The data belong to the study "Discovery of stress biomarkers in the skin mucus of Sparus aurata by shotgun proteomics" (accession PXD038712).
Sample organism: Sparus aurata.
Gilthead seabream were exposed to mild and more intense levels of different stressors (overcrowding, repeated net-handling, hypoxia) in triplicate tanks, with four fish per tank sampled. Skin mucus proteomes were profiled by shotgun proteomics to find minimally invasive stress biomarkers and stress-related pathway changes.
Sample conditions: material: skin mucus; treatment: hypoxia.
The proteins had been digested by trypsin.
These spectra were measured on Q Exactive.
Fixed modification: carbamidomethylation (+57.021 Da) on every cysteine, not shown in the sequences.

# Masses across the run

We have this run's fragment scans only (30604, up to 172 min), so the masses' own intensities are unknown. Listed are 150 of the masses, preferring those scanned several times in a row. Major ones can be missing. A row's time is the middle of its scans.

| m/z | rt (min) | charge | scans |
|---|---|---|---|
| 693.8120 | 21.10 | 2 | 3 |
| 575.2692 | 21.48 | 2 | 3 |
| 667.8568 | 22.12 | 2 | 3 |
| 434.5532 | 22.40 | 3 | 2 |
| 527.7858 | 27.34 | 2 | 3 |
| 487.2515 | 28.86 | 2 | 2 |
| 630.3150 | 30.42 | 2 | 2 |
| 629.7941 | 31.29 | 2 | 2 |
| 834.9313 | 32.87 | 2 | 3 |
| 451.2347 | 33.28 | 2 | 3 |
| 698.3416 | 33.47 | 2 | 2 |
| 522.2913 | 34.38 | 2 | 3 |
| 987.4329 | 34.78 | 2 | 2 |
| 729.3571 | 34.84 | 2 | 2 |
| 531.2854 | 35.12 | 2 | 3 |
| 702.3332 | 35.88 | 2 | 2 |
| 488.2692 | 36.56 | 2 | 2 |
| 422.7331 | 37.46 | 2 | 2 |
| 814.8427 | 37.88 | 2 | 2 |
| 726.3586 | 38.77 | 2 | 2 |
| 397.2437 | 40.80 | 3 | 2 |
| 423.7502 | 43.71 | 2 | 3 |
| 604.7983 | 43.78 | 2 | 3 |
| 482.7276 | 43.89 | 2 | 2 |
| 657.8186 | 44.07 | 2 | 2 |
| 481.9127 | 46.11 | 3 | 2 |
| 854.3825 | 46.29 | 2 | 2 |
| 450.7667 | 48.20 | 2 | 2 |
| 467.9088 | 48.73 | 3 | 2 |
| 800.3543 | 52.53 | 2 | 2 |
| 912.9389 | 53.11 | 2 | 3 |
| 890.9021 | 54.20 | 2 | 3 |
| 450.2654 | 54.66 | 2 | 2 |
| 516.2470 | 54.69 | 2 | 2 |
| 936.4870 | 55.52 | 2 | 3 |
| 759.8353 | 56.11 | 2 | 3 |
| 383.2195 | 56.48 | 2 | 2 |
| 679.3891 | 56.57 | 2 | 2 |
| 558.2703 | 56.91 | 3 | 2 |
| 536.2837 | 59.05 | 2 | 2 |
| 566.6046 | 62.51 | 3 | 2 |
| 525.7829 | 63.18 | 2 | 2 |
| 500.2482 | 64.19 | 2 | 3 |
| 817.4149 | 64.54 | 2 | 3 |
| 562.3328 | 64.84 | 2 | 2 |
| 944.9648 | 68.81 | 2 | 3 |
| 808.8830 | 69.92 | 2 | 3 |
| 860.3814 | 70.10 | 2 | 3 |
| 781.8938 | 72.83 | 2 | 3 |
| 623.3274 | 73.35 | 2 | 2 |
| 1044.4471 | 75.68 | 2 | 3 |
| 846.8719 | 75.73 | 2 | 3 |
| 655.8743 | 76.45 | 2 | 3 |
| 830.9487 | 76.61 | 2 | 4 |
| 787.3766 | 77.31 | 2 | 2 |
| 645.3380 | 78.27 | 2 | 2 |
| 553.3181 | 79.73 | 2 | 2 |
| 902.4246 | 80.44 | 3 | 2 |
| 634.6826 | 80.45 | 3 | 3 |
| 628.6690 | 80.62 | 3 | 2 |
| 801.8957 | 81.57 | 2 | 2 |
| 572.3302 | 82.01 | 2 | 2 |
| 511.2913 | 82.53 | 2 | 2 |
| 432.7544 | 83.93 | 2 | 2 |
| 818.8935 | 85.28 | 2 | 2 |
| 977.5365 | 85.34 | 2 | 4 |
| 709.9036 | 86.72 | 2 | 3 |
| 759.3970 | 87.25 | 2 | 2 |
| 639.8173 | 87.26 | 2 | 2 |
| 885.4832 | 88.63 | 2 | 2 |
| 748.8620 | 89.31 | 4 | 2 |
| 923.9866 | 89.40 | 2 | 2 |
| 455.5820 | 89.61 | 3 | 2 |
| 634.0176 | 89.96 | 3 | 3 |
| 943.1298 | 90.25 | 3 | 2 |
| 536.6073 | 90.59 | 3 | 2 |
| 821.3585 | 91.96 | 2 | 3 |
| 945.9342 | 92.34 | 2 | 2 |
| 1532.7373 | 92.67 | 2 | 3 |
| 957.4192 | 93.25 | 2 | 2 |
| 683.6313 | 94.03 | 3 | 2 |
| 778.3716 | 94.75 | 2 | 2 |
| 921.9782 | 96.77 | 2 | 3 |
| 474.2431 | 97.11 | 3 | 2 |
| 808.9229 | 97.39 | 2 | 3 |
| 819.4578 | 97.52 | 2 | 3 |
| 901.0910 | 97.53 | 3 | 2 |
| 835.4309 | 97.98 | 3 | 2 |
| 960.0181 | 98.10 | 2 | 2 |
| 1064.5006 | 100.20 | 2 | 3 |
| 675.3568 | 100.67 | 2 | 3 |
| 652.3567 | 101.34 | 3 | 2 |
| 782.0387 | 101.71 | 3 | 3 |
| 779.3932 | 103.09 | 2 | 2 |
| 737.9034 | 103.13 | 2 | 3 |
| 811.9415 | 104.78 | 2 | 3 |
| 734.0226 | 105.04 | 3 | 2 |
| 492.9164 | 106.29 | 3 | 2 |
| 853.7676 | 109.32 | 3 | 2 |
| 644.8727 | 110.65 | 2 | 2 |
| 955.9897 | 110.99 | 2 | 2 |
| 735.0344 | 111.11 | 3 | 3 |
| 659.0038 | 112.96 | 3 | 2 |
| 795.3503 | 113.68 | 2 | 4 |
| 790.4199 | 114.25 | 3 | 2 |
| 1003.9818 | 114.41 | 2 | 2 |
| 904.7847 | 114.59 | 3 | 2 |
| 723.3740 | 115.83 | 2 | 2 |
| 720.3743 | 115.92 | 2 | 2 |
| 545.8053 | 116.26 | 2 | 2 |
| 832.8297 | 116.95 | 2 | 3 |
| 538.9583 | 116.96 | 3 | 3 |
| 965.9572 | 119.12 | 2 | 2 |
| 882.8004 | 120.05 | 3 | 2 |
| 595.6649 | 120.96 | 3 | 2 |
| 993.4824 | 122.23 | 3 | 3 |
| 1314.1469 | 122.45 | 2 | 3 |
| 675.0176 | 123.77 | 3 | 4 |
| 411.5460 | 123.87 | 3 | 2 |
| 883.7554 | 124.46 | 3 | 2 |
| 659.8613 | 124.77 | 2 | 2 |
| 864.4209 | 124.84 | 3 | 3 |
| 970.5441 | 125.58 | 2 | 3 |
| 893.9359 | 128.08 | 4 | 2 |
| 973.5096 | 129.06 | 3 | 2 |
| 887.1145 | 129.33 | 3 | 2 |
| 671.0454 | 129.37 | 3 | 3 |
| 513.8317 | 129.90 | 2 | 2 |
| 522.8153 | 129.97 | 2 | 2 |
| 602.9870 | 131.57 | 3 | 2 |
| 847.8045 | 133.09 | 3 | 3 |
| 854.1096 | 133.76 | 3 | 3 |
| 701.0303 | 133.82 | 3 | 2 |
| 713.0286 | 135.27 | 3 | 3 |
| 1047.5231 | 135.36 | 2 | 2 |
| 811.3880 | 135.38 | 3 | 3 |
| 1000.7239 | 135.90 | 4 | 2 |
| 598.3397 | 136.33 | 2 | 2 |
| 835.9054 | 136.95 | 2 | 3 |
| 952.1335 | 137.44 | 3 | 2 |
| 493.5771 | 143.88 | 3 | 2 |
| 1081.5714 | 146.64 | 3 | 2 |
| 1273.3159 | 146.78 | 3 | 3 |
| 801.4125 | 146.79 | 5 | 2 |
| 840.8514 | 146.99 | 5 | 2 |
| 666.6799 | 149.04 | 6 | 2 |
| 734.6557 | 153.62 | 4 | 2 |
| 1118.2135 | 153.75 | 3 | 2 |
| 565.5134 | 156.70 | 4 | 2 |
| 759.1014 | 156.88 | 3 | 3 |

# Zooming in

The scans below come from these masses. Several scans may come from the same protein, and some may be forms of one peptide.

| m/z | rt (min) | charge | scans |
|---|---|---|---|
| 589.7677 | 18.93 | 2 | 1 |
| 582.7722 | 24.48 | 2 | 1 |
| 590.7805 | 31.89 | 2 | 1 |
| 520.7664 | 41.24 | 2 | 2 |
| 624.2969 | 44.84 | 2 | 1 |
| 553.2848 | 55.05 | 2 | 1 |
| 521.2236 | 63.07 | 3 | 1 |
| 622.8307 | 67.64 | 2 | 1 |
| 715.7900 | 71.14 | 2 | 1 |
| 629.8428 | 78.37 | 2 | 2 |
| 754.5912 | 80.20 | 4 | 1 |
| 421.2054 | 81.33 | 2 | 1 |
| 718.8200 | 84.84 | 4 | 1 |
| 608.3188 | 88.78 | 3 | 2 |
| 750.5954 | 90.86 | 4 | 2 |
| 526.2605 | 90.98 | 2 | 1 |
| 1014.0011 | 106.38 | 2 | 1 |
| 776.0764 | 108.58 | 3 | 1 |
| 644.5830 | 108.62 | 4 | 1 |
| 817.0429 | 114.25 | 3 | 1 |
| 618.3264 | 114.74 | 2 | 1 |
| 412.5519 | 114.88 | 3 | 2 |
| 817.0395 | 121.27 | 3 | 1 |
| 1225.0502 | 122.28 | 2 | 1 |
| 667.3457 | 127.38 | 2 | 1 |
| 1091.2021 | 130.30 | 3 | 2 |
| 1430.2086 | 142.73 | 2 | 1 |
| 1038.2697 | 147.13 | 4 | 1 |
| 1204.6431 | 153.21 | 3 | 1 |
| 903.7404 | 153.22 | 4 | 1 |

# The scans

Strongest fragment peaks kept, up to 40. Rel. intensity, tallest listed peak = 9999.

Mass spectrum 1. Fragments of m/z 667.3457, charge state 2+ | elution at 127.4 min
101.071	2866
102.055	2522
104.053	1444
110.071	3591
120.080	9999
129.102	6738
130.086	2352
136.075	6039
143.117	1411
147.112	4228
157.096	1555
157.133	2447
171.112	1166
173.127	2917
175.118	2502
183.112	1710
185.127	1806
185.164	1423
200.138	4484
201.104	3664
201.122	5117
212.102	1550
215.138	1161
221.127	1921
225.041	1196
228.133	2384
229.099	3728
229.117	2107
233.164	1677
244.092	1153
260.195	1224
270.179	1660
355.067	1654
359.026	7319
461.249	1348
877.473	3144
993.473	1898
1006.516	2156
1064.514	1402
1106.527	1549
Match: GVLAGNVFDWGAK
Confidence: strong
Next best: none found
Protein: 4'-phosphopantetheine phosphatase (PANK4, A0A671U3F7)
Peak labels: 120.08 (Imm-F); 129.10 (a2); 130.09 (y1-NH3); 147.11 (y1); 157.10 (b2); 200.14 (y2-H2O); 201.12 (y2-NH3); 270.18 (b3); 461.25 (y4); 993.47 (y9); 1064.51 (y10)

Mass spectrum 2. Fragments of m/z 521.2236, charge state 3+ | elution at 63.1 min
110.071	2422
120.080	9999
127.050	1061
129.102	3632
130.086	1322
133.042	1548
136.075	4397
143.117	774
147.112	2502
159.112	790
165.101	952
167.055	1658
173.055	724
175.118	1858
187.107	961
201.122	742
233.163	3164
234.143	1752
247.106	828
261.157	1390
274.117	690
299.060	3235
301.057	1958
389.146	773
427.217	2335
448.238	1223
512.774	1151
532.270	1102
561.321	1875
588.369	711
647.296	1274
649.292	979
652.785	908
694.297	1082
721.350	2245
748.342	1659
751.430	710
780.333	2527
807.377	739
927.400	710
Match: CPGESSHICDMIR
Confidence: strong
Next best: none found
Protein: Palmitoyl-protein thioesterase 1 (PPT1, A0A671U5R9)
Peak labels: 110.07 (Imm-H); 133.04 (a1); 175.12 (y1); 652.79 (y11^2); 694.30 (y5); 807.38 (y6); 927.40 (y7-NH3)

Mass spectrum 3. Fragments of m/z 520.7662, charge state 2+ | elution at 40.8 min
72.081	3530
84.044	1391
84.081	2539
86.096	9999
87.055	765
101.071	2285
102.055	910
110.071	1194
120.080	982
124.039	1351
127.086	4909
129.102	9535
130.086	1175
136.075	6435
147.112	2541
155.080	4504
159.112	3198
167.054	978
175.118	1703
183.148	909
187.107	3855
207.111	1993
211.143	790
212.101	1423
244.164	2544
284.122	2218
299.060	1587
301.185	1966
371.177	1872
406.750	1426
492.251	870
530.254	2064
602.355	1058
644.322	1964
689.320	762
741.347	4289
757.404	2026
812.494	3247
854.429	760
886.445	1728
Match: GPEIDVEGPK
Confidence: very strong
Next best: none found
Protein: AHNAK nucleoprotein (AHNAK, A0A671VWS5)
Peak labels: 72.08 (Imm-V); 84.04 (Imm-E-H2O); 84.08 (Imm-K-NH3); 86.10 (Imm-L/I); 102.06 (Imm-E); 127.09 (a2); 129.10 (y1-H2O); 130.09 (y1-NH3); 147.11 (y1); 155.08 (b2); 244.16 (y2); 284.12 (b3); 301.19 (y3); 492.25 (y9^2); 644.32 (y6); 757.40 (y7); 886.45 (y8)

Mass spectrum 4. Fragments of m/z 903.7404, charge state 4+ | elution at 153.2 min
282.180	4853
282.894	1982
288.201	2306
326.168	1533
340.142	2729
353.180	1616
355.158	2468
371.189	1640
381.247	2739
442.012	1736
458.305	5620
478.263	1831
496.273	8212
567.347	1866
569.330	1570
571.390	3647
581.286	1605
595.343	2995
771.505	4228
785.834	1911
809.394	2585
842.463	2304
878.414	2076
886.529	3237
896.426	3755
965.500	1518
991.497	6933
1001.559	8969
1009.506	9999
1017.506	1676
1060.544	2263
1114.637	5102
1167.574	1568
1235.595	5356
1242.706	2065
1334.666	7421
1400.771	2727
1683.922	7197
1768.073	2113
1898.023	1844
Match: AMHIQLDSLPEVPALVDVPSVSAQLDDSLLGLLR
Confidence: very strong
Next best: none found
Protein: Cytokine receptor-like factor 3 (LOC115575493, A0A671X5X8)
Peak labels: 282.18 (internal PAL); 288.20 (y2); 326.17 (internal PEV); 340.14 (b3); 371.19 (internal PSVS); 381.25 (internal VPAL); 458.31 (y4); 496.27 (internal PALVD); 571.39 (y5); 581.29 (b5); 595.34 (internal PALVDV); 771.51 (y7); 809.39 (b7); 842.46 (y16^2); 878.41 (b8-H2O); 886.53 (y8); 896.43 (b8); 991.50 (b9-H2O); 1001.56 (y9); 1009.51 (b9); 1114.64 (y10); 1235.60 (b11); 1242.71 (y11); 1334.67 (b12); 1400.77 (y13); 1683.92 (y16); 1898.02 (y18)

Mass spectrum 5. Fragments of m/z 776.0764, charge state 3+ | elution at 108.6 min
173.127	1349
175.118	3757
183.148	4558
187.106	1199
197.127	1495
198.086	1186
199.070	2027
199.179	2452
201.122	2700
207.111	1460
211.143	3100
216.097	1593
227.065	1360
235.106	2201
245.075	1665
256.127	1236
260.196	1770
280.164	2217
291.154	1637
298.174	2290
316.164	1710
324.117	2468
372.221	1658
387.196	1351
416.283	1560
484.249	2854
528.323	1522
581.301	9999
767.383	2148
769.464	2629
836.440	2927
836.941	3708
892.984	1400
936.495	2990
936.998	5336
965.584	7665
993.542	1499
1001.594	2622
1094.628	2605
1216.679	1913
Match: EDPLSLSFSQQEPVQLRPQK
Confidence: strong
Next best: none found
Protein: Integrin beta (itgb2, A0A671V9Y0)
Peak labels: 227.07 (b2-H2O); 245.08 (b2); 280.16 (internal PLS-H2O); 298.17 (internal PLS); 324.12 (b3-H2O); 372.22 (y3); 528.32 (y4); 769.46 (y6); 836.44 (y14^2); 836.94 (y14^2 13C); 892.98 (y15^2); 936.50 (y16^2); 937.00 (y16^2 13C); 965.58 (y8); 1094.63 (y9)

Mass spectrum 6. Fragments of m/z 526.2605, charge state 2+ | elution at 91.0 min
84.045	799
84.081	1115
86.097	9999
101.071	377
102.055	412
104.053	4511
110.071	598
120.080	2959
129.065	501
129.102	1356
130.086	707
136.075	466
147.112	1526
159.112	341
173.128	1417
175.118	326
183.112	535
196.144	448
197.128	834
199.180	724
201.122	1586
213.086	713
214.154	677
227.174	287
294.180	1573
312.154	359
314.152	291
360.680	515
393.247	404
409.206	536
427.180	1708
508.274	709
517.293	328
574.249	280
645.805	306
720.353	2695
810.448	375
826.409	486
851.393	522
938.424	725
Match: ISMPDVDFK
Confidence: very strong
Next best: none found
Protein: AHNAK nucleoprotein (AHNAK, A0A671VWS5)
Peak labels: 84.08 (Imm-K-NH3); 86.10 (Imm-L/I); 104.05 (Imm-M); 120.08 (Imm-F); 129.10 (y1-H2O); 130.09 (y1-NH3); 147.11 (y1); 173.13 (a2); 183.11 (b2-H2O); 201.12 (b2); 213.09 (internal PD); 294.18 (y2); 312.15 (y5^2); 314.15 (b3-H2O); 360.68 (y6^2); 409.21 (y3); 427.18 (internal PDVD); 508.27 (y4); 574.25 (internal PDVDF); 720.35 (y6); 851.39 (y7); 938.42 (y8)

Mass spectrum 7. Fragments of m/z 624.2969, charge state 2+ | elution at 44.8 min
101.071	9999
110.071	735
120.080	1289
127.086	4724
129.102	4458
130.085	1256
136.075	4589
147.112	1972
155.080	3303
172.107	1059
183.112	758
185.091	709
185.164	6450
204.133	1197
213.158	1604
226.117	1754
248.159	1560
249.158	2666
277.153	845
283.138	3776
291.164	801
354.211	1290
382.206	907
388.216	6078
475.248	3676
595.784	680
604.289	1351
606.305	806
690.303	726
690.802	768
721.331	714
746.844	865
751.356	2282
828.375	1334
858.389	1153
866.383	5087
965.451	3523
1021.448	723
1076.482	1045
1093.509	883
Match: GPQVDFESPSGK
Confidence: very strong
Next best: none found
Protein: AHNAK nucleoprotein (AHNAK, A0A671VWS5)
Peak labels: 101.07 (Imm-Q); 120.08 (Imm-F); 127.09 (a2); 129.10 (y1-H2O); 130.09 (y1-NH3); 147.11 (y1); 155.08 (b2); 185.09 (internal SP); 204.13 (y2); 226.12 (internal PQ); 283.14 (b3); 291.16 (y3); 354.21 (a4); 382.21 (b4); 388.22 (y4); 475.25 (y5); 595.78 (y11^2); 604.29 (y6); 751.36 (y7); 866.38 (y8); 965.45 (y9); 1076.48 (y10-NH3); 1093.51 (y10)
Probably mixed in: VIYLDDKYHDTQETK, charge 3, m/z 623.31; its peaks: 213.16 (b2); 248.16 (y2); 606.31 (y5); 721.33 (y6); 858.39 (y7); 1021.45 (y8)

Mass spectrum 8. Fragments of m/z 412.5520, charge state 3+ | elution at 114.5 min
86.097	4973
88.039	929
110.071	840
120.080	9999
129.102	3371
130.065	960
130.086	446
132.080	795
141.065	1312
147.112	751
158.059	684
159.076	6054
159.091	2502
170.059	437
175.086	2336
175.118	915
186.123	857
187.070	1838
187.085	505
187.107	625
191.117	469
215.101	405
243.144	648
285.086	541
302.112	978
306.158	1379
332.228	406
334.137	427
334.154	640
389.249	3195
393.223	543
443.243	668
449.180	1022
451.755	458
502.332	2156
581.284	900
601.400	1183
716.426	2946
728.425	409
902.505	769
Match: DAFWDVLGGKK
Confidence: very strong
Next best: none found
Protein: Gelsolin (GSN, A0A671U3D8)
Peak labels: 86.10 (Imm-L/I); 88.04 (a1); 120.08 (Imm-F); 129.10 (y1-H2O); 130.09 (y1-NH3); 147.11 (y1); 159.08 (a2); 159.09 (Imm-W); 186.12 (internal GK); 187.07 (b2); 187.11 (internal DV-CO); 215.10 (internal DV); 243.14 (internal GGK); 302.11 (internal WD); 306.16 (internal FW-CO); 332.23 (y3); 334.14 (b3); 334.15 (internal FW); 389.25 (y4); 443.24 (y8-NH3^2); 449.18 (internal FWD); 451.76 (y8^2); 502.33 (y5); 601.40 (y6); 716.43 (y7); 902.51 (y8)

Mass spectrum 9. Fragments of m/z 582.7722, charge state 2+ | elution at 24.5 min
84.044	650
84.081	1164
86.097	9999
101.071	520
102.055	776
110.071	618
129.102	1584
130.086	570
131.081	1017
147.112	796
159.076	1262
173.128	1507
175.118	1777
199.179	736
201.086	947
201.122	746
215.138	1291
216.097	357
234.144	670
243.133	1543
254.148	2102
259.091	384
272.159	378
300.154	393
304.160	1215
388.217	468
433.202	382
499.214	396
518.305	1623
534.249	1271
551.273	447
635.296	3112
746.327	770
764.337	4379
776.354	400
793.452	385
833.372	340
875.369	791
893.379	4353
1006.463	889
Match: ASLEETTEER
Confidence: very strong
Next best: none found
Protein: Coiled-coil domain containing 12 (ccdc12, A0A671W636)
Peak labels: 84.04 (Imm-E-H2O); 86.10 (Imm-L/I); 102.06 (Imm-E); 131.08 (a2); 159.08 (b2); 173.13 (internal SL-CO); 175.12 (y1); 201.12 (internal SL); 215.14 (internal LE-CO); 243.13 (internal LE); 254.15 (b3-H2O); 259.09 (internal EE); 272.16 (b3); 304.16 (y2); 433.20 (y3); 534.25 (y4); 635.30 (y5); 746.33 (y6-H2O); 764.34 (y6); 875.37 (y7-H2O); 893.38 (y7); 1006.46 (y8)

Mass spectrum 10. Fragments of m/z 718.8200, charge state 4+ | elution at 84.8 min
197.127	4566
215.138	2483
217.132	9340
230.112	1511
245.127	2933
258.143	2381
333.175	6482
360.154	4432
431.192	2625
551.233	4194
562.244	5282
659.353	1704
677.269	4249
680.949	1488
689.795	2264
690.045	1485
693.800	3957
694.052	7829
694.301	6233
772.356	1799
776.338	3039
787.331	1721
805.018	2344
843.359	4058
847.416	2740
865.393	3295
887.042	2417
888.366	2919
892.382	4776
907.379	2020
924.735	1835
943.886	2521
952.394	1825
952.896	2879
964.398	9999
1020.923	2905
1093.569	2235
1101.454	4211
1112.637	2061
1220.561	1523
Match: VPFDASTLHQSDAMAAQHGMVDGGDGEK with an M+1 precursor
Confidence: strong
Next best: none found
Protein: Gelsolin (GSN, A0A671U3D8)
Peak labels: 197.13 (b2); 215.14 (internal TL); 217.13 (internal PF-CO); 245.13 (internal PF); 258.14 (y2-H2O); 333.18 (y3); 360.15 (internal PFD); 431.19 (internal PFDA); 551.23 (y11^2); 562.24 (y6); 677.27 (y7); 680.95 (y20^3); 693.80 (y27^4); 694.05 (y27^4 13C); 694.30 (y27^4 13C2); 776.34 (y8); 787.33 (y16^2); 805.02 (y24^3); 843.36 (y25^3); 888.37 (y18^2); 892.38 (y26^3); 907.38 (y9); 924.74 (y27^3); 943.89 (y19-NH3^2); 952.39 (y19^2); 952.90 (y19^2 13C); 964.40 (y10); 1020.92 (y20^2); 1101.45 (y11)

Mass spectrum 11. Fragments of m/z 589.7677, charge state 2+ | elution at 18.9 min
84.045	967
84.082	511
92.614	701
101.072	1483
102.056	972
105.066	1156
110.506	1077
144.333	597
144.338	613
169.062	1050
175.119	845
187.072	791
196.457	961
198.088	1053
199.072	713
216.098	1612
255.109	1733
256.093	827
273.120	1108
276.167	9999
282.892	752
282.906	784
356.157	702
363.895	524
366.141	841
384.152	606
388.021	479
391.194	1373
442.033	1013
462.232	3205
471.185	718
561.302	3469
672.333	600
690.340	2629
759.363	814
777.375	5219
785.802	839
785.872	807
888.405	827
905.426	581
Match: EGSQSEVADTR
Confidence: very strong
Next best: none found
Protein: Gelsolin (GSN, A0A671U3D8)
Peak labels: 84.05 (Imm-E-H2O); 101.07 (Imm-Q); 102.06 (a1); 169.06 (b2-H2O); 175.12 (y1); 187.07 (b2); 198.09 (internal SQ-H2O); 216.10 (internal SQ); 255.11 (internal GSQ-H2O); 256.09 (b3-H2O); 273.12 (internal GSQ); 276.17 (y2); 384.15 (b4-H2O); 391.19 (y3); 462.23 (y4); 471.19 (b5-H2O); 561.30 (y5); 672.33 (y6-H2O); 690.34 (y6); 759.36 (y7-H2O); 777.38 (y7); 888.41 (y8-NH3); 905.43 (y8)

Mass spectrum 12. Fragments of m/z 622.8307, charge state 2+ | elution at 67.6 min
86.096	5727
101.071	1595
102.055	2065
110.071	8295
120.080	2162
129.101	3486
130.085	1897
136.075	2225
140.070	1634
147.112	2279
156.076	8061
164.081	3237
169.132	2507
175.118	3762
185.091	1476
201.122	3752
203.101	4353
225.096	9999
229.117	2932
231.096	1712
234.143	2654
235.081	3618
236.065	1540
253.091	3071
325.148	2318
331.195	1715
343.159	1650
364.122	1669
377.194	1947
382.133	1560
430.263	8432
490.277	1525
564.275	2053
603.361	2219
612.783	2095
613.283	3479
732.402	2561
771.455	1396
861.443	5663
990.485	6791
Match: VENMELVPVSK
Confidence: very strong
Next best: none found
Protein: Gelsolin (GSN, A0A671U3D8)
Peak labels: 86.10 (Imm-L/I); 102.06 (Imm-E); 129.10 (y1-H2O); 130.09 (y1-NH3); 147.11 (y1); 201.12 (a2); 229.12 (b2); 234.14 (y2); 325.15 (b3-H2O); 343.16 (b3); 430.26 (y4); 771.46 (y7)

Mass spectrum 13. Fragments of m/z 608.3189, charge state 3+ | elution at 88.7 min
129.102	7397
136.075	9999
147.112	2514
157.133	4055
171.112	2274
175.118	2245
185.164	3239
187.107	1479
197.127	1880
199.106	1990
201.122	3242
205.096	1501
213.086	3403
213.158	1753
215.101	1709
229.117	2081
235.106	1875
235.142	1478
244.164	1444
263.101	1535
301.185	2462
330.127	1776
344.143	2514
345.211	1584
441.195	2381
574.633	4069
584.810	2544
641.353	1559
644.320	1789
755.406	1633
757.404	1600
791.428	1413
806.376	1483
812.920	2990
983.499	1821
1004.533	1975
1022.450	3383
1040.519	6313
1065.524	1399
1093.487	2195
Compared with scan 3, this peptide measures about 782.42 Da heavier. Recurring here: scan 3's y1, y2, y3, y6 and y7.
Match: TPDLDIKGPEIDVEGPK
Confidence: very strong
Next best: none found
Protein: AHNAK nucleoprotein (AHNAK, A0A671VWS5)
Peak labels: 129.10 (y1-H2O); 147.11 (y1); 171.11 (a2); 199.11 (b2); 244.16 (y2); 301.19 (y3); 344.14 (internal DLD); 441.20 (internal PDLD); 574.63 (y16^3); 584.81 (y11^2); 641.35 (y12^2); 644.32 (y6); 755.41 (y14^2); 757.40 (y7); 812.92 (y15^2); 983.50 (y9); 1040.52 (y10)

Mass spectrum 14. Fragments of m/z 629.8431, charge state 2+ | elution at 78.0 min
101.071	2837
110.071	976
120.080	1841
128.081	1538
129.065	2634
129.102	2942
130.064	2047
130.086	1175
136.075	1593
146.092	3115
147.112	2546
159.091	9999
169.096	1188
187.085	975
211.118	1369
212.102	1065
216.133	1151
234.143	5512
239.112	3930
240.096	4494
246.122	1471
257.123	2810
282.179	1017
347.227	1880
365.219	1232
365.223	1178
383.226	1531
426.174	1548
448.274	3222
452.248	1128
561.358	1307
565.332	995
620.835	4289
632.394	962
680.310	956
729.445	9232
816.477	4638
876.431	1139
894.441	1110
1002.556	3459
Match: QQWSPALTISK
Confidence: very strong
Next best: none found
Protein: E2 ubiquitin-conjugating enzyme (UBE2D1, A0A671YZP1)
Peak labels: 101.07 (a1); 129.10 (y1-H2O); 130.09 (y1-NH3); 147.11 (y1); 159.09 (Imm-W); 169.10 (internal PA); 216.13 (y2-H2O); 234.14 (y2); 239.11 (b2-H2O); 240.10 (b2-NH3); 257.12 (b2); 282.18 (internal PAL); 347.23 (y3); 365.22 (y7^2); 383.23 (internal PALT); 426.17 (b3-NH3); 448.27 (y4); 561.36 (y5); 620.84 (precursor-H2O^2); 632.39 (y6); 680.31 (b6-H2O); 729.45 (y7); 816.48 (y8); 894.44 (b8-H2O); 1002.56 (y9)

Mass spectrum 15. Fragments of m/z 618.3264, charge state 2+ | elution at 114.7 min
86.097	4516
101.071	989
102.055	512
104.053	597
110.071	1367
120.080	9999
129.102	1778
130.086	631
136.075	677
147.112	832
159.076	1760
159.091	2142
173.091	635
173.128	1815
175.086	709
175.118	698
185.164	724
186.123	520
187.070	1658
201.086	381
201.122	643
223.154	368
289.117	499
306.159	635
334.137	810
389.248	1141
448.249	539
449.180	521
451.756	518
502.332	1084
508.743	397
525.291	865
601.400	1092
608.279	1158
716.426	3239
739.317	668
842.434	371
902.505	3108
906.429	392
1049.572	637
The same neutral mass as scan 8, in a different charge state and at about the same time. Shared peaks include scan 8's b3, y1, y4, y5, y6, y7, y8 and y8^2.
Match: DAFWDVLGGKK
Confidence: very strong
Next best: none found
Protein: Gelsolin (GSN, A0A671U3D8)
Peak labels: 86.10 (Imm-L/I); 120.08 (Imm-F); 129.10 (y1-H2O); 130.09 (y1-NH3); 147.11 (y1); 159.08 (a2); 159.09 (Imm-W); 186.12 (internal GK); 187.07 (b2); 334.14 (b3); 389.25 (y4); 449.18 (internal FWD); 451.76 (y8^2); 502.33 (y5); 525.29 (y9^2); 601.40 (y6); 716.43 (y7); 902.51 (y8); 1049.57 (y9)

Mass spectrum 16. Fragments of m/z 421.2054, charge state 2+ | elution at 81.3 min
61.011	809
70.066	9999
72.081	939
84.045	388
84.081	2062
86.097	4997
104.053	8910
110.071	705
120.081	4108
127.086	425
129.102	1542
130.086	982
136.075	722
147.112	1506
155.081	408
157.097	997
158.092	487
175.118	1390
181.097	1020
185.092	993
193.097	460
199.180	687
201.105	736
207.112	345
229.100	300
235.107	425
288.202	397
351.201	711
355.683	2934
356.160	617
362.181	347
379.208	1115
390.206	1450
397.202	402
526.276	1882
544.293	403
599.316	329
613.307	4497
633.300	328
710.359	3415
Match: MPSFGFR
Confidence: very strong
Next best: none found
Protein: AHNAK nucleoprotein (AHNAK, A0A671VWS5)
Peak labels: 70.07 (Imm-P); 104.05 (Imm-M); 120.08 (Imm-F); 157.10 (internal PS-CO); 158.09 (y1-NH3); 175.12 (y1); 185.09 (internal PS); 201.11 (a2); 207.11 (internal SF-CO); 229.10 (b2); 235.11 (internal SF); 355.68 (y6^2); 362.18 (y3-NH3); 379.21 (y3); 526.28 (y4); 613.31 (y5); 710.36 (y6)

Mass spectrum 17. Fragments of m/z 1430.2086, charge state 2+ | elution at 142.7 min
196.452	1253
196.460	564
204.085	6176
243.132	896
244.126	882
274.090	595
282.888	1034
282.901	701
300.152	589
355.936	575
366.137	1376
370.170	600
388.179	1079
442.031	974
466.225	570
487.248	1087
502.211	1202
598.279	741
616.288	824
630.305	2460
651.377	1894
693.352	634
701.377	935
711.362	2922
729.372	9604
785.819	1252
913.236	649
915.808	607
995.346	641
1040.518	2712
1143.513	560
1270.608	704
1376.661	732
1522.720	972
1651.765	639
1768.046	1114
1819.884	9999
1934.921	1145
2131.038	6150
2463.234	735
Match: IEGSDKVPVDPSLFGQFYGGDSYIIR
Confidence: strong
Next best: none found
Protein: Gelsolin (GSN, A0A671U3D8)
Peak labels: 243.13 (b2); 244.13 (internal DK); 300.15 (b3); 388.18 (internal GSDK); 502.21 (b5); 630.31 (b6); 651.38 (y5); 701.38 (a7); 711.36 (b7-H2O); 729.37 (b7); 1040.52 (b10); 1522.72 (y13); 1819.88 (y16); 1934.92 (y17); 2131.04 (y19)

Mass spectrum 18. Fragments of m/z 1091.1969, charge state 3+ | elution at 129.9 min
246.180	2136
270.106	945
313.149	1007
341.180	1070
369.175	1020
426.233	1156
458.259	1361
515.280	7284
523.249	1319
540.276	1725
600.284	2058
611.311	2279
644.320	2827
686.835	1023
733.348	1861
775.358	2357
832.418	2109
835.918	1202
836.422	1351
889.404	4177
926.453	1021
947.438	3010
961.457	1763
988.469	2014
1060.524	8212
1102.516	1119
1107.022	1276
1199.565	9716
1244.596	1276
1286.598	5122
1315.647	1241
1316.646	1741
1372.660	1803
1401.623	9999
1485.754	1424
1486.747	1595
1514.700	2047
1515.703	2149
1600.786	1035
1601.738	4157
Match: VKGEGFDVDLPSAGLNASIDSPNVNMEGPDVK
Confidence: very strong
Next best: none found
Protein: AHNAK nucleoprotein (AHNAK, A0A671VWS5)
Peak labels: 246.18 (y2); 270.11 (internal GPD); 313.15 (internal PSAG); 369.18 (internal GPDV); 426.23 (internal PSAGL); 458.26 (y4); 515.28 (y5); 540.28 (internal PSAGLN); 600.28 (y11^2); 644.32 (y6); 686.84 (b14^2); 733.35 (b7); 775.36 (y7); 832.42 (b8); 835.92 (b17^2); 836.42 (b17^2 13C); 889.40 (y8); 947.44 (b9); 988.47 (y9); 1060.52 (b10); 1102.52 (y10); 1199.57 (y11); 1244.60 (b12); 1286.60 (y12); 1315.65 (b13); 1316.65 (b13 13C); 1372.66 (b14); 1401.62 (y13); 1485.75 (b15); 1486.75 (b15 13C); 1514.70 (y14); 1515.70 (y14 13C); 1601.74 (y15)

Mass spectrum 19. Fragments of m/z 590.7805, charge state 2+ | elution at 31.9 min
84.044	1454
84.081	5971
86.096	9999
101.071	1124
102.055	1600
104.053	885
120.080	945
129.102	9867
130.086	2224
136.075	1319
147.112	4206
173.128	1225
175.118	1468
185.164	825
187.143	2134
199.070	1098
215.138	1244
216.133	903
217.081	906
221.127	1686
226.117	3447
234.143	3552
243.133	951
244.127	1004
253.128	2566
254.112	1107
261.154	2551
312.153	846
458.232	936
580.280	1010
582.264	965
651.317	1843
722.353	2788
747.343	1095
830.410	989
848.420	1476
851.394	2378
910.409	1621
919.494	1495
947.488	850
Match: ESIEAAQNYR
Confidence: very strong
Next best: none found
Protein: Cytokine receptor-like factor 3 (LOC115575493, A0A671X5X8)
Peak labels: 84.04 (Imm-E-H2O); 86.10 (Imm-L/I); 101.07 (Imm-Q); 102.06 (a1); 136.08 (Imm-Y); 175.12 (y1); 199.07 (b2-H2O); 217.08 (b2); 312.15 (b3-H2O); 580.28 (y4); 582.26 (precursor-NH3^2); 651.32 (y5); 722.35 (y6); 851.39 (y7)

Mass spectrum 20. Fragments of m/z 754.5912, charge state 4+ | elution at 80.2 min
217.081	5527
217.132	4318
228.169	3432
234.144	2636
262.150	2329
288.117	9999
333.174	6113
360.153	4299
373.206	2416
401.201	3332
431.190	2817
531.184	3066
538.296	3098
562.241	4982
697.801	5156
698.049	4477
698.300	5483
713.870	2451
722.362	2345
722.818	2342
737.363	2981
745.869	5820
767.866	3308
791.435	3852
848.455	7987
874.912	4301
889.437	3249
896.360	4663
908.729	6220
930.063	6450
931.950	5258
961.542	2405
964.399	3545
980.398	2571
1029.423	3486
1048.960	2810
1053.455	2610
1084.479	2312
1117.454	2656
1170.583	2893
Match: KVPFDASTLHQSDAMAAQHGM(+15.99)VDGGDGEK
Confidence: weak
Next best: KVPFDASTLHQSDAM(+15.99)AAQHGMVDGGDGEK - very weak
The site of the modification is ambiguous.
Protein: Gelsolin (GSN, A0A671U3D8), if the peptide is right
Peak labels under the best match: 228.17 (b2); 333.17 (y3); 562.24 (y6); 697.80 (y27^4); 698.05 (y27^4 13C); 698.30 (y27^4 13C2); 896.36 (y18^2); 930.06 (y27^3); 980.40 (y10); 1053.46 (y11-CH4SO); 1117.45 (y11)

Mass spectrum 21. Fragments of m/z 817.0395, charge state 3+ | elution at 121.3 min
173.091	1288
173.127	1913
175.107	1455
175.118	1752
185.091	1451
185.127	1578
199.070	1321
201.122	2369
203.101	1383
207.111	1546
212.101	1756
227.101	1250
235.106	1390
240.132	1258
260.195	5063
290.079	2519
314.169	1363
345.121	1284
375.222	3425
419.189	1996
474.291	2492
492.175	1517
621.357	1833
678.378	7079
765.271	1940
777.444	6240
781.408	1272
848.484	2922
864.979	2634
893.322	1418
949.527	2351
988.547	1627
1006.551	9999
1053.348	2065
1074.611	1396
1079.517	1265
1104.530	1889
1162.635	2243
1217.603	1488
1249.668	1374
Match: TTCESGEQCFSGVGTAVGFVDIK
Confidence: very strong
Next best: none found
Protein: Lymphocyte antigen-6, epidermis (spaca4l, A0A671X4Y4)
Peak labels: 173.09 (internal TA); 175.11 (a2); 185.09 (b2-H2O); 203.10 (b2); 207.11 (internal FS-CO); 235.11 (internal FS); 260.20 (y2); 290.08 (internal CE); 345.12 (b3-H2O); 375.22 (y3); 419.19 (internal GFVD); 474.29 (y4); 492.18 (b4); 621.36 (y5); 678.38 (y6); 765.27 (b7); 777.44 (y7); 848.48 (y8); 893.32 (b8); 949.53 (y9); 988.55 (y10-H2O); 1006.55 (y10); 1053.35 (b9); 1162.64 (y12); 1249.67 (y13)

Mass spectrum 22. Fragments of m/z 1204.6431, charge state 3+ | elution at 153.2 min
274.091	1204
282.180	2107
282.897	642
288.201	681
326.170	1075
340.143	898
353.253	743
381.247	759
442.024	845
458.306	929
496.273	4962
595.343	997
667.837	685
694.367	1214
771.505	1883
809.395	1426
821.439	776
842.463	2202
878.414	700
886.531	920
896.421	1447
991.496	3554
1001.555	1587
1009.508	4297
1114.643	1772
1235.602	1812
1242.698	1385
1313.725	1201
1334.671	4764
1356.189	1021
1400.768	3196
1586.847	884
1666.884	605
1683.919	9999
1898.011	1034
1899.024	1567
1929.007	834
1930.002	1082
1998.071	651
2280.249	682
The same neutral mass as scan 4, in a different charge state and at about the same time. Recurring here: scan 4's y8, y9, y10, y11, y13, y16, y16^2 and y18.
Match: AMHIQLDSLPEVPALVDVPSVSAQLDDSLLGLLR
Confidence: strong
Next best: none found
Protein: Cytokine receptor-like factor 3 (LOC115575493, A0A671X5X8)
Peak labels: 282.18 (internal PAL); 288.20 (y2); 326.17 (internal PEV); 340.14 (b3); 381.25 (internal VPAL); 458.31 (y4); 496.27 (internal PALVD); 595.34 (internal PALVDV); 667.84 (b12^2); 694.37 (b6); 771.51 (y7); 809.40 (b7); 842.46 (y16^2); 878.41 (b8-H2O); 886.53 (y8); 896.42 (b8); 991.50 (b9-H2O); 1001.56 (y9); 1009.51 (b9); 1114.64 (y10); 1235.60 (b11); 1242.70 (y11); 1313.73 (y12); 1334.67 (b12); 1400.77 (y13); 1666.88 (y16-NH3); 1683.92 (y16); 1898.01 (y18); 1899.02 (y18 13C); 1929.01 (b18); 1930.00 (b18 13C)

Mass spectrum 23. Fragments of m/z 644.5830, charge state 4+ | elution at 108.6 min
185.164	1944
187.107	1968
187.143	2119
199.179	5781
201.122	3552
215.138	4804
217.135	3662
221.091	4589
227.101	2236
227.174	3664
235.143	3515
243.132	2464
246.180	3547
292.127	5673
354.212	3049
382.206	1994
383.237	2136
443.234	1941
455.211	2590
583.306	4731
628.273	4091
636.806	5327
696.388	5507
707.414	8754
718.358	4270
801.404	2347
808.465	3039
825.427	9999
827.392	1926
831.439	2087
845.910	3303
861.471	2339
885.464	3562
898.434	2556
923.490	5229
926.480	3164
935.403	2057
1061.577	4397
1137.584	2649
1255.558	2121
Match: KPEIDIETPAVNMDVDTPNIHVK
Confidence: strong
Next best: none found
Protein: AHNAK nucleoprotein (AHNAK, A0A671VWS5)
Peak labels: 246.18 (y2); 354.21 (y6^2); 382.21 (internal PAVN); 383.24 (y3); 455.21 (internal PEID); 583.31 (b5); 628.27 (internal PAVNMD); 696.39 (b6); 707.41 (y6); 808.47 (y7); 825.43 (b7); 923.49 (y8); 926.48 (b8); 1137.58 (y10)

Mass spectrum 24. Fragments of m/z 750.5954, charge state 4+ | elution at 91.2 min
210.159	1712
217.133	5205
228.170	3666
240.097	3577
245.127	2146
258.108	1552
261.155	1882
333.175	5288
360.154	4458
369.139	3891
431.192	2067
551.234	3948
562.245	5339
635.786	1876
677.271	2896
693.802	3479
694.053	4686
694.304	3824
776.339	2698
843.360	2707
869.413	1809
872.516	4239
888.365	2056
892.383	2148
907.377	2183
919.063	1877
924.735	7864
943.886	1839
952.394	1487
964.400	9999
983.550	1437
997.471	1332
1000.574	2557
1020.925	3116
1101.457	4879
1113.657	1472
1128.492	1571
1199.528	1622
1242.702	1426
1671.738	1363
Match: KVPFDASTLHQSDAMAAQHGMVDGGDGEK
Confidence: strong
Next best: none found
Protein: Gelsolin (GSN, A0A671U3D8)
Peak labels: 210.16 (b2-H2O); 217.13 (internal PF-CO); 228.17 (b2); 245.13 (internal PF); 333.18 (y3); 360.15 (internal PFD); 431.19 (internal PFDA); 551.23 (y11^2); 562.25 (y6); 677.27 (y7); 693.80 (y27^4); 694.05 (y27^4 13C); 694.30 (y27^4 13C2); 776.34 (y8); 843.36 (y25^3); 888.37 (y18^2); 892.38 (y26^3); 907.38 (y9); 924.74 (y27^3); 943.89 (y19-NH3^2); 952.39 (y19^2); 964.40 (y10); 1020.93 (y20^2); 1101.46 (y11)

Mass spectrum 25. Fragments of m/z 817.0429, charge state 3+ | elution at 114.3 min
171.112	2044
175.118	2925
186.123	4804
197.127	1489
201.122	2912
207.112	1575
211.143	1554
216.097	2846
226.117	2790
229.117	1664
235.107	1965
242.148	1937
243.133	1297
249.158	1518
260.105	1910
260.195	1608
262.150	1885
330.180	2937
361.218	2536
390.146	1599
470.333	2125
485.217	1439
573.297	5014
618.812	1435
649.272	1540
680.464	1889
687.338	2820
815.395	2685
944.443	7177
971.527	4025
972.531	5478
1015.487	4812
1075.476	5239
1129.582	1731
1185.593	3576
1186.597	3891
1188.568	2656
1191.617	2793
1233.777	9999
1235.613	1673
Match: QMFAGNPQMQQLMEQNPDVSR
Confidence: very strong
Next best: none found
Protein: UBA domain-containing protein (A0A671W212)
Peak labels: 175.12 (y1); 260.11 (b2); 262.15 (y2); 361.22 (y3); 390.15 (b3-NH3); 485.22 (internal PQMQ); 573.30 (y5); 649.27 (b6); 687.34 (y6); 815.40 (y7); 944.44 (y8); 1075.48 (y9); 1188.57 (y10)

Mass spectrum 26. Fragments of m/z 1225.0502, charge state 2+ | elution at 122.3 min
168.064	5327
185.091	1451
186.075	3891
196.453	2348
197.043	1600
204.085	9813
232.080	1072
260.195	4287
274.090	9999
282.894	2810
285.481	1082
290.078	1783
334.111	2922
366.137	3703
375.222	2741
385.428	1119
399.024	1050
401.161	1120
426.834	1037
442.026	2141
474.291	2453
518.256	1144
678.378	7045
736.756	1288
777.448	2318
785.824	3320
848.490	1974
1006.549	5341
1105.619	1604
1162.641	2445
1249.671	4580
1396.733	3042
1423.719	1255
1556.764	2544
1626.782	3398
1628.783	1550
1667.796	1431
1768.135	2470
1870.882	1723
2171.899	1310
Same neutral mass as scan 21, at another charge. Shared peaks include scan 21's y3, y4, y6, y7, y8, y10, y12 and y13.
Match: TTCESGEQCFSGVGTAVGFVDIK
Confidence: very strong
Next best: none found
Protein: Lymphocyte antigen-6, epidermis (spaca4l, A0A671X4Y4)
Peak labels: 185.09 (b2-H2O); 260.20 (y2); 290.08 (internal CE); 375.22 (y3); 474.29 (y4); 678.38 (y6); 777.45 (y7); 848.49 (y8); 1006.55 (y10); 1105.62 (y11); 1162.64 (y12); 1249.67 (y13); 1396.73 (y14); 1556.76 (y15); 1667.80 (y16-NH3); 1870.88 (y18); 2171.90 (b21-H2O)

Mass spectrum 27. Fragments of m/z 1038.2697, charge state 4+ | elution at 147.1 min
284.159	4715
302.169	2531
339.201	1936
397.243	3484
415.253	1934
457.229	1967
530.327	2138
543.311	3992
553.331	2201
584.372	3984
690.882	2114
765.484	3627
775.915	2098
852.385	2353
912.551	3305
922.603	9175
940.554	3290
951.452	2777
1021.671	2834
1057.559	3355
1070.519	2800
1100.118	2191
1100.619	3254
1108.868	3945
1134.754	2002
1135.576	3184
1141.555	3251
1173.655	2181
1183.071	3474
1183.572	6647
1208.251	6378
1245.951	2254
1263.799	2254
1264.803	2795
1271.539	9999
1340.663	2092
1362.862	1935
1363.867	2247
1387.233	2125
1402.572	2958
Match: LTSLLAEVDTIEADSVKPLDDCQSLIEHGVGQADELLR
Confidence: weak
Next best: none found
Protein: Cytokine receptor-like factor 3 (LOC115575493, A0A671X5X8), if the peptide is right
Peak labels: 284.16 (b3-H2O); 302.17 (b3); 397.24 (b4-H2O); 415.25 (b4); 530.33 (y4); 1057.56 (y10); 1141.56 (y31^3); 1183.07 (y21^2); 1183.57 (y21^2 13C); 1208.25 (y33^3); 1245.95 (y34^3)

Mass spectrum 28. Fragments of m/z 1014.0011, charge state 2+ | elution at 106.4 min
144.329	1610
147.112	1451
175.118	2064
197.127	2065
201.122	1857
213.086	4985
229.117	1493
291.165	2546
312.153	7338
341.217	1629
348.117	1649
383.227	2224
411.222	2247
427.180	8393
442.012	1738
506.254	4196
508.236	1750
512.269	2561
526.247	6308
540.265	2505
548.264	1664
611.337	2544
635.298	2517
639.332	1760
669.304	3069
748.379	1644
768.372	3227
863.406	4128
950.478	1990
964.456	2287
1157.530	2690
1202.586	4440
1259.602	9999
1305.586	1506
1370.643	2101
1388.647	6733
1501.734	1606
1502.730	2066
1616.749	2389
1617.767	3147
Match: VPDVDIEGPEIDIESQSGK
Confidence: strong
Next best: none found
Protein: AHNAK nucleoprotein (AHNAK, A0A671VWS5)
Peak labels: 147.11 (y1); 197.13 (b2); 201.12 (internal DI-CO); 213.09 (internal PD); 229.12 (internal DI); 291.17 (y3); 312.15 (b3); 383.23 (a4); 411.22 (b4); 427.18 (internal PDVD); 506.25 (y5); 508.24 (b5-H2O); 526.25 (b5); 540.27 (internal PDVDI); 611.34 (a6); 635.30 (y6); 639.33 (b6); 669.30 (internal PDVDIE); 748.38 (y7); 768.37 (b7); 863.41 (y8); 964.46 (y18^2); 1202.59 (y11); 1259.60 (y12); 1370.64 (y13-H2O); 1388.65 (y13); 1501.73 (y14); 1502.73 (y14 13C); 1616.75 (y15)

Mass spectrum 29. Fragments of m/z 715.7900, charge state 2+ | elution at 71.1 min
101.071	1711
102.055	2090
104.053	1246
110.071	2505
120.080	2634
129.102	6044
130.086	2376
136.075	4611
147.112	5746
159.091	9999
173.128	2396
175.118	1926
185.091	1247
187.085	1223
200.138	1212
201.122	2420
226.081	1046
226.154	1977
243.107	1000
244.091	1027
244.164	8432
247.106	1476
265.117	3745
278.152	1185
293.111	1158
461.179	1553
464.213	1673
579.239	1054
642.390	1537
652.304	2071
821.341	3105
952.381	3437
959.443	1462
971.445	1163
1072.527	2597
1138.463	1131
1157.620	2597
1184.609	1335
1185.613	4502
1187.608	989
Match: EYWMNQDGEMK
Confidence: very strong
Next best: none found
Protein: Activated RNA polymerase II transcriptional coactivator p15 (sub1, A0A671VEF8)
Peak labels: 101.07 (Imm-Q); 102.06 (a1); 104.05 (Imm-M); 129.10 (y1-H2O); 130.09 (y1-NH3); 136.08 (Imm-Y); 147.11 (y1); 159.09 (Imm-W); 243.11 (internal NQ); 244.09 (internal QD); 265.12 (a2); 278.15 (y2); 293.11 (b2); 461.18 (b3-H2O); 464.21 (y4); 579.24 (y5); 821.34 (y7); 952.38 (y8); 1138.46 (y9)

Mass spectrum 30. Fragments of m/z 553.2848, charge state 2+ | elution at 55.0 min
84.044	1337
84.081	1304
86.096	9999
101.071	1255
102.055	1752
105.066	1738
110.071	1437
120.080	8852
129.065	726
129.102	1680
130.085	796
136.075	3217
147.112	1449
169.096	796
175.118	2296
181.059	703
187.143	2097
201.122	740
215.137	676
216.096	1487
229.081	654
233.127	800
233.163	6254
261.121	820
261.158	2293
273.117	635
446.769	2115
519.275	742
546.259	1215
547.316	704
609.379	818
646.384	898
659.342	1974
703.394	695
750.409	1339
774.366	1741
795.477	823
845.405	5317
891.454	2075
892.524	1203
Match: FLADINQER
Confidence: very strong
Next best: none found
Protein: Palmitoyl-protein thioesterase 1 (PPT1, A0A671U5R9)
Peak labels: 84.04 (Imm-E-H2O); 86.10 (Imm-L/I); 101.07 (Imm-Q); 102.06 (Imm-E); 120.08 (Imm-F); 175.12 (y1); 233.16 (a2); 261.16 (b2); 546.26 (y4); 659.34 (y5); 774.37 (y6); 845.41 (y7)
Probably mixed in: SQGMALSLGDK, charge 2, m/z 553.78; its peaks: 147.11 (y1); 216.10 (b2); 273.12 (b3); 519.28 (y5); 703.39 (y7); 891.45 (y9)

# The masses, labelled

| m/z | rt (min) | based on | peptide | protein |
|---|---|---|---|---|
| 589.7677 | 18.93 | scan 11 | EGSQSEVADTR | GSN |
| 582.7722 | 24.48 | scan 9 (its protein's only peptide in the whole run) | ASLEETTEER | ccdc12 (rests on one peptide) |
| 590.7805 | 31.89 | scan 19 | ESIEAAQNYR | Cytokine receptor-like factor 3 (A0A671X5X8) |
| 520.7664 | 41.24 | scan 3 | GPEIDVEGPK | AHNAK |
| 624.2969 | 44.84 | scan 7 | GPQVDFESPSGK | AHNAK |
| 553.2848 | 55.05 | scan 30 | FLADINQER | PPT1 |
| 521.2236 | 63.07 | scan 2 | CPGESSHICDMIR | PPT1 |
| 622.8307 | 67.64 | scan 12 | VENMELVPVSK | GSN |
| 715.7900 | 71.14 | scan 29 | EYWMNQDGEMK | sub1 |
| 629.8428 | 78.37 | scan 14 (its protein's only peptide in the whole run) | QQWSPALTISK | UBE2D1 (rests on one peptide) |
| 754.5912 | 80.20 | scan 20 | KVPFDASTLHQSDAMAAQHGM(+15.99)VDGGDGEK (only a guess) | GSN, if the peptide is right |
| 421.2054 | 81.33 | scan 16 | MPSFGFR | AHNAK |
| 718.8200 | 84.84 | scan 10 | VPFDASTLHQSDAMAAQHGMVDGGDGEK with an M+1 precursor | GSN |
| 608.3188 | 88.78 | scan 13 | TPDLDIKGPEIDVEGPK | AHNAK |
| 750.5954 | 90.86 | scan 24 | KVPFDASTLHQSDAMAAQHGMVDGGDGEK | GSN |
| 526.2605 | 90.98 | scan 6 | ISMPDVDFK | AHNAK |
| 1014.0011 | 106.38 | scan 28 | VPDVDIEGPEIDIESQSGK | AHNAK |
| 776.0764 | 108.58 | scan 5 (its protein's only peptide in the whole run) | EDPLSLSFSQQEPVQLRPQK | itgb2 (rests on one peptide) |
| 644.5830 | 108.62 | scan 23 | KPEIDIETPAVNMDVDTPNIHVK | AHNAK |
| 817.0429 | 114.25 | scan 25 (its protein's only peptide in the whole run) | QMFAGNPQMQQLMEQNPDVSR | UBA domain-containing protein (A0A671W212) (rests on one peptide) |
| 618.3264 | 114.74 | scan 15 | DAFWDVLGGKK | GSN |
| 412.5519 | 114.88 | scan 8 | DAFWDVLGGKK | GSN |
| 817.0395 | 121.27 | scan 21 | TTCESGEQCFSGVGTAVGFVDIK | spaca4l |
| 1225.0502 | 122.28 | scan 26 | TTCESGEQCFSGVGTAVGFVDIK | spaca4l |
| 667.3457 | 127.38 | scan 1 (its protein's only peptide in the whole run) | GVLAGNVFDWGAK | PANK4 (rests on one peptide) |
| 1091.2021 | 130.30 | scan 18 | VKGEGFDVDLPSAGLNASIDSPNVNMEGPDVK | AHNAK |
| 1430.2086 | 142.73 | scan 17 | IEGSDKVPVDPSLFGQFYGGDSYIIR | GSN |
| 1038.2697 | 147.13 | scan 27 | LTSLLAEVDTIEADSVKPLDDCQSLIEHGVGQADELLR (uncertain) | Cytokine receptor-like factor 3 (A0A671X5X8), if the peptide is right |
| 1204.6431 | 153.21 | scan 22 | AMHIQLDSLPEVPALVDVPSVSAQLDDSLLGLLR | Cytokine receptor-like factor 3 (A0A671X5X8) |
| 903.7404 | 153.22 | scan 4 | AMHIQLDSLPEVPALVDVPSVSAQLDDSLLGLLR | Cytokine receptor-like factor 3 (A0A671X5X8) |

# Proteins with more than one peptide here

- Scans 2 and 30: 2 peptides of Palmitoyl-protein thioesterase 1 (PPT1, A0A671U5R9). These scans cover residues 180-192 and 229-237 of its 334 residues.
- Scans 3, 6, 7, 13, 16, 18, 23 and 28: 8 peptides of AHNAK nucleoprotein (AHNAK, A0A671VWS5). These scans cover residues 4960-4978, 5051-5057, 5436-5447, 5463-5471, 5786-5802, 6185-6207 and 6233-6264 of its 6582 residues.
- Scans 4, 19 and 22: 2 peptides of Cytokine receptor-like factor 3 (LOC115575493, A0A671X5X8). These scans cover residues 14-23 and 131-164 of its 445 residues. Scan 27 may belong here too.
- Scans 8, 10, 11, 12, 15, 17 and 24: 6 peptides of Gelsolin (GSN, A0A671U3D8). These scans cover residues 74-84, 424-452, 457-482, 559-569 and 644-654 of its 784 residues. Scan 20 may belong here too.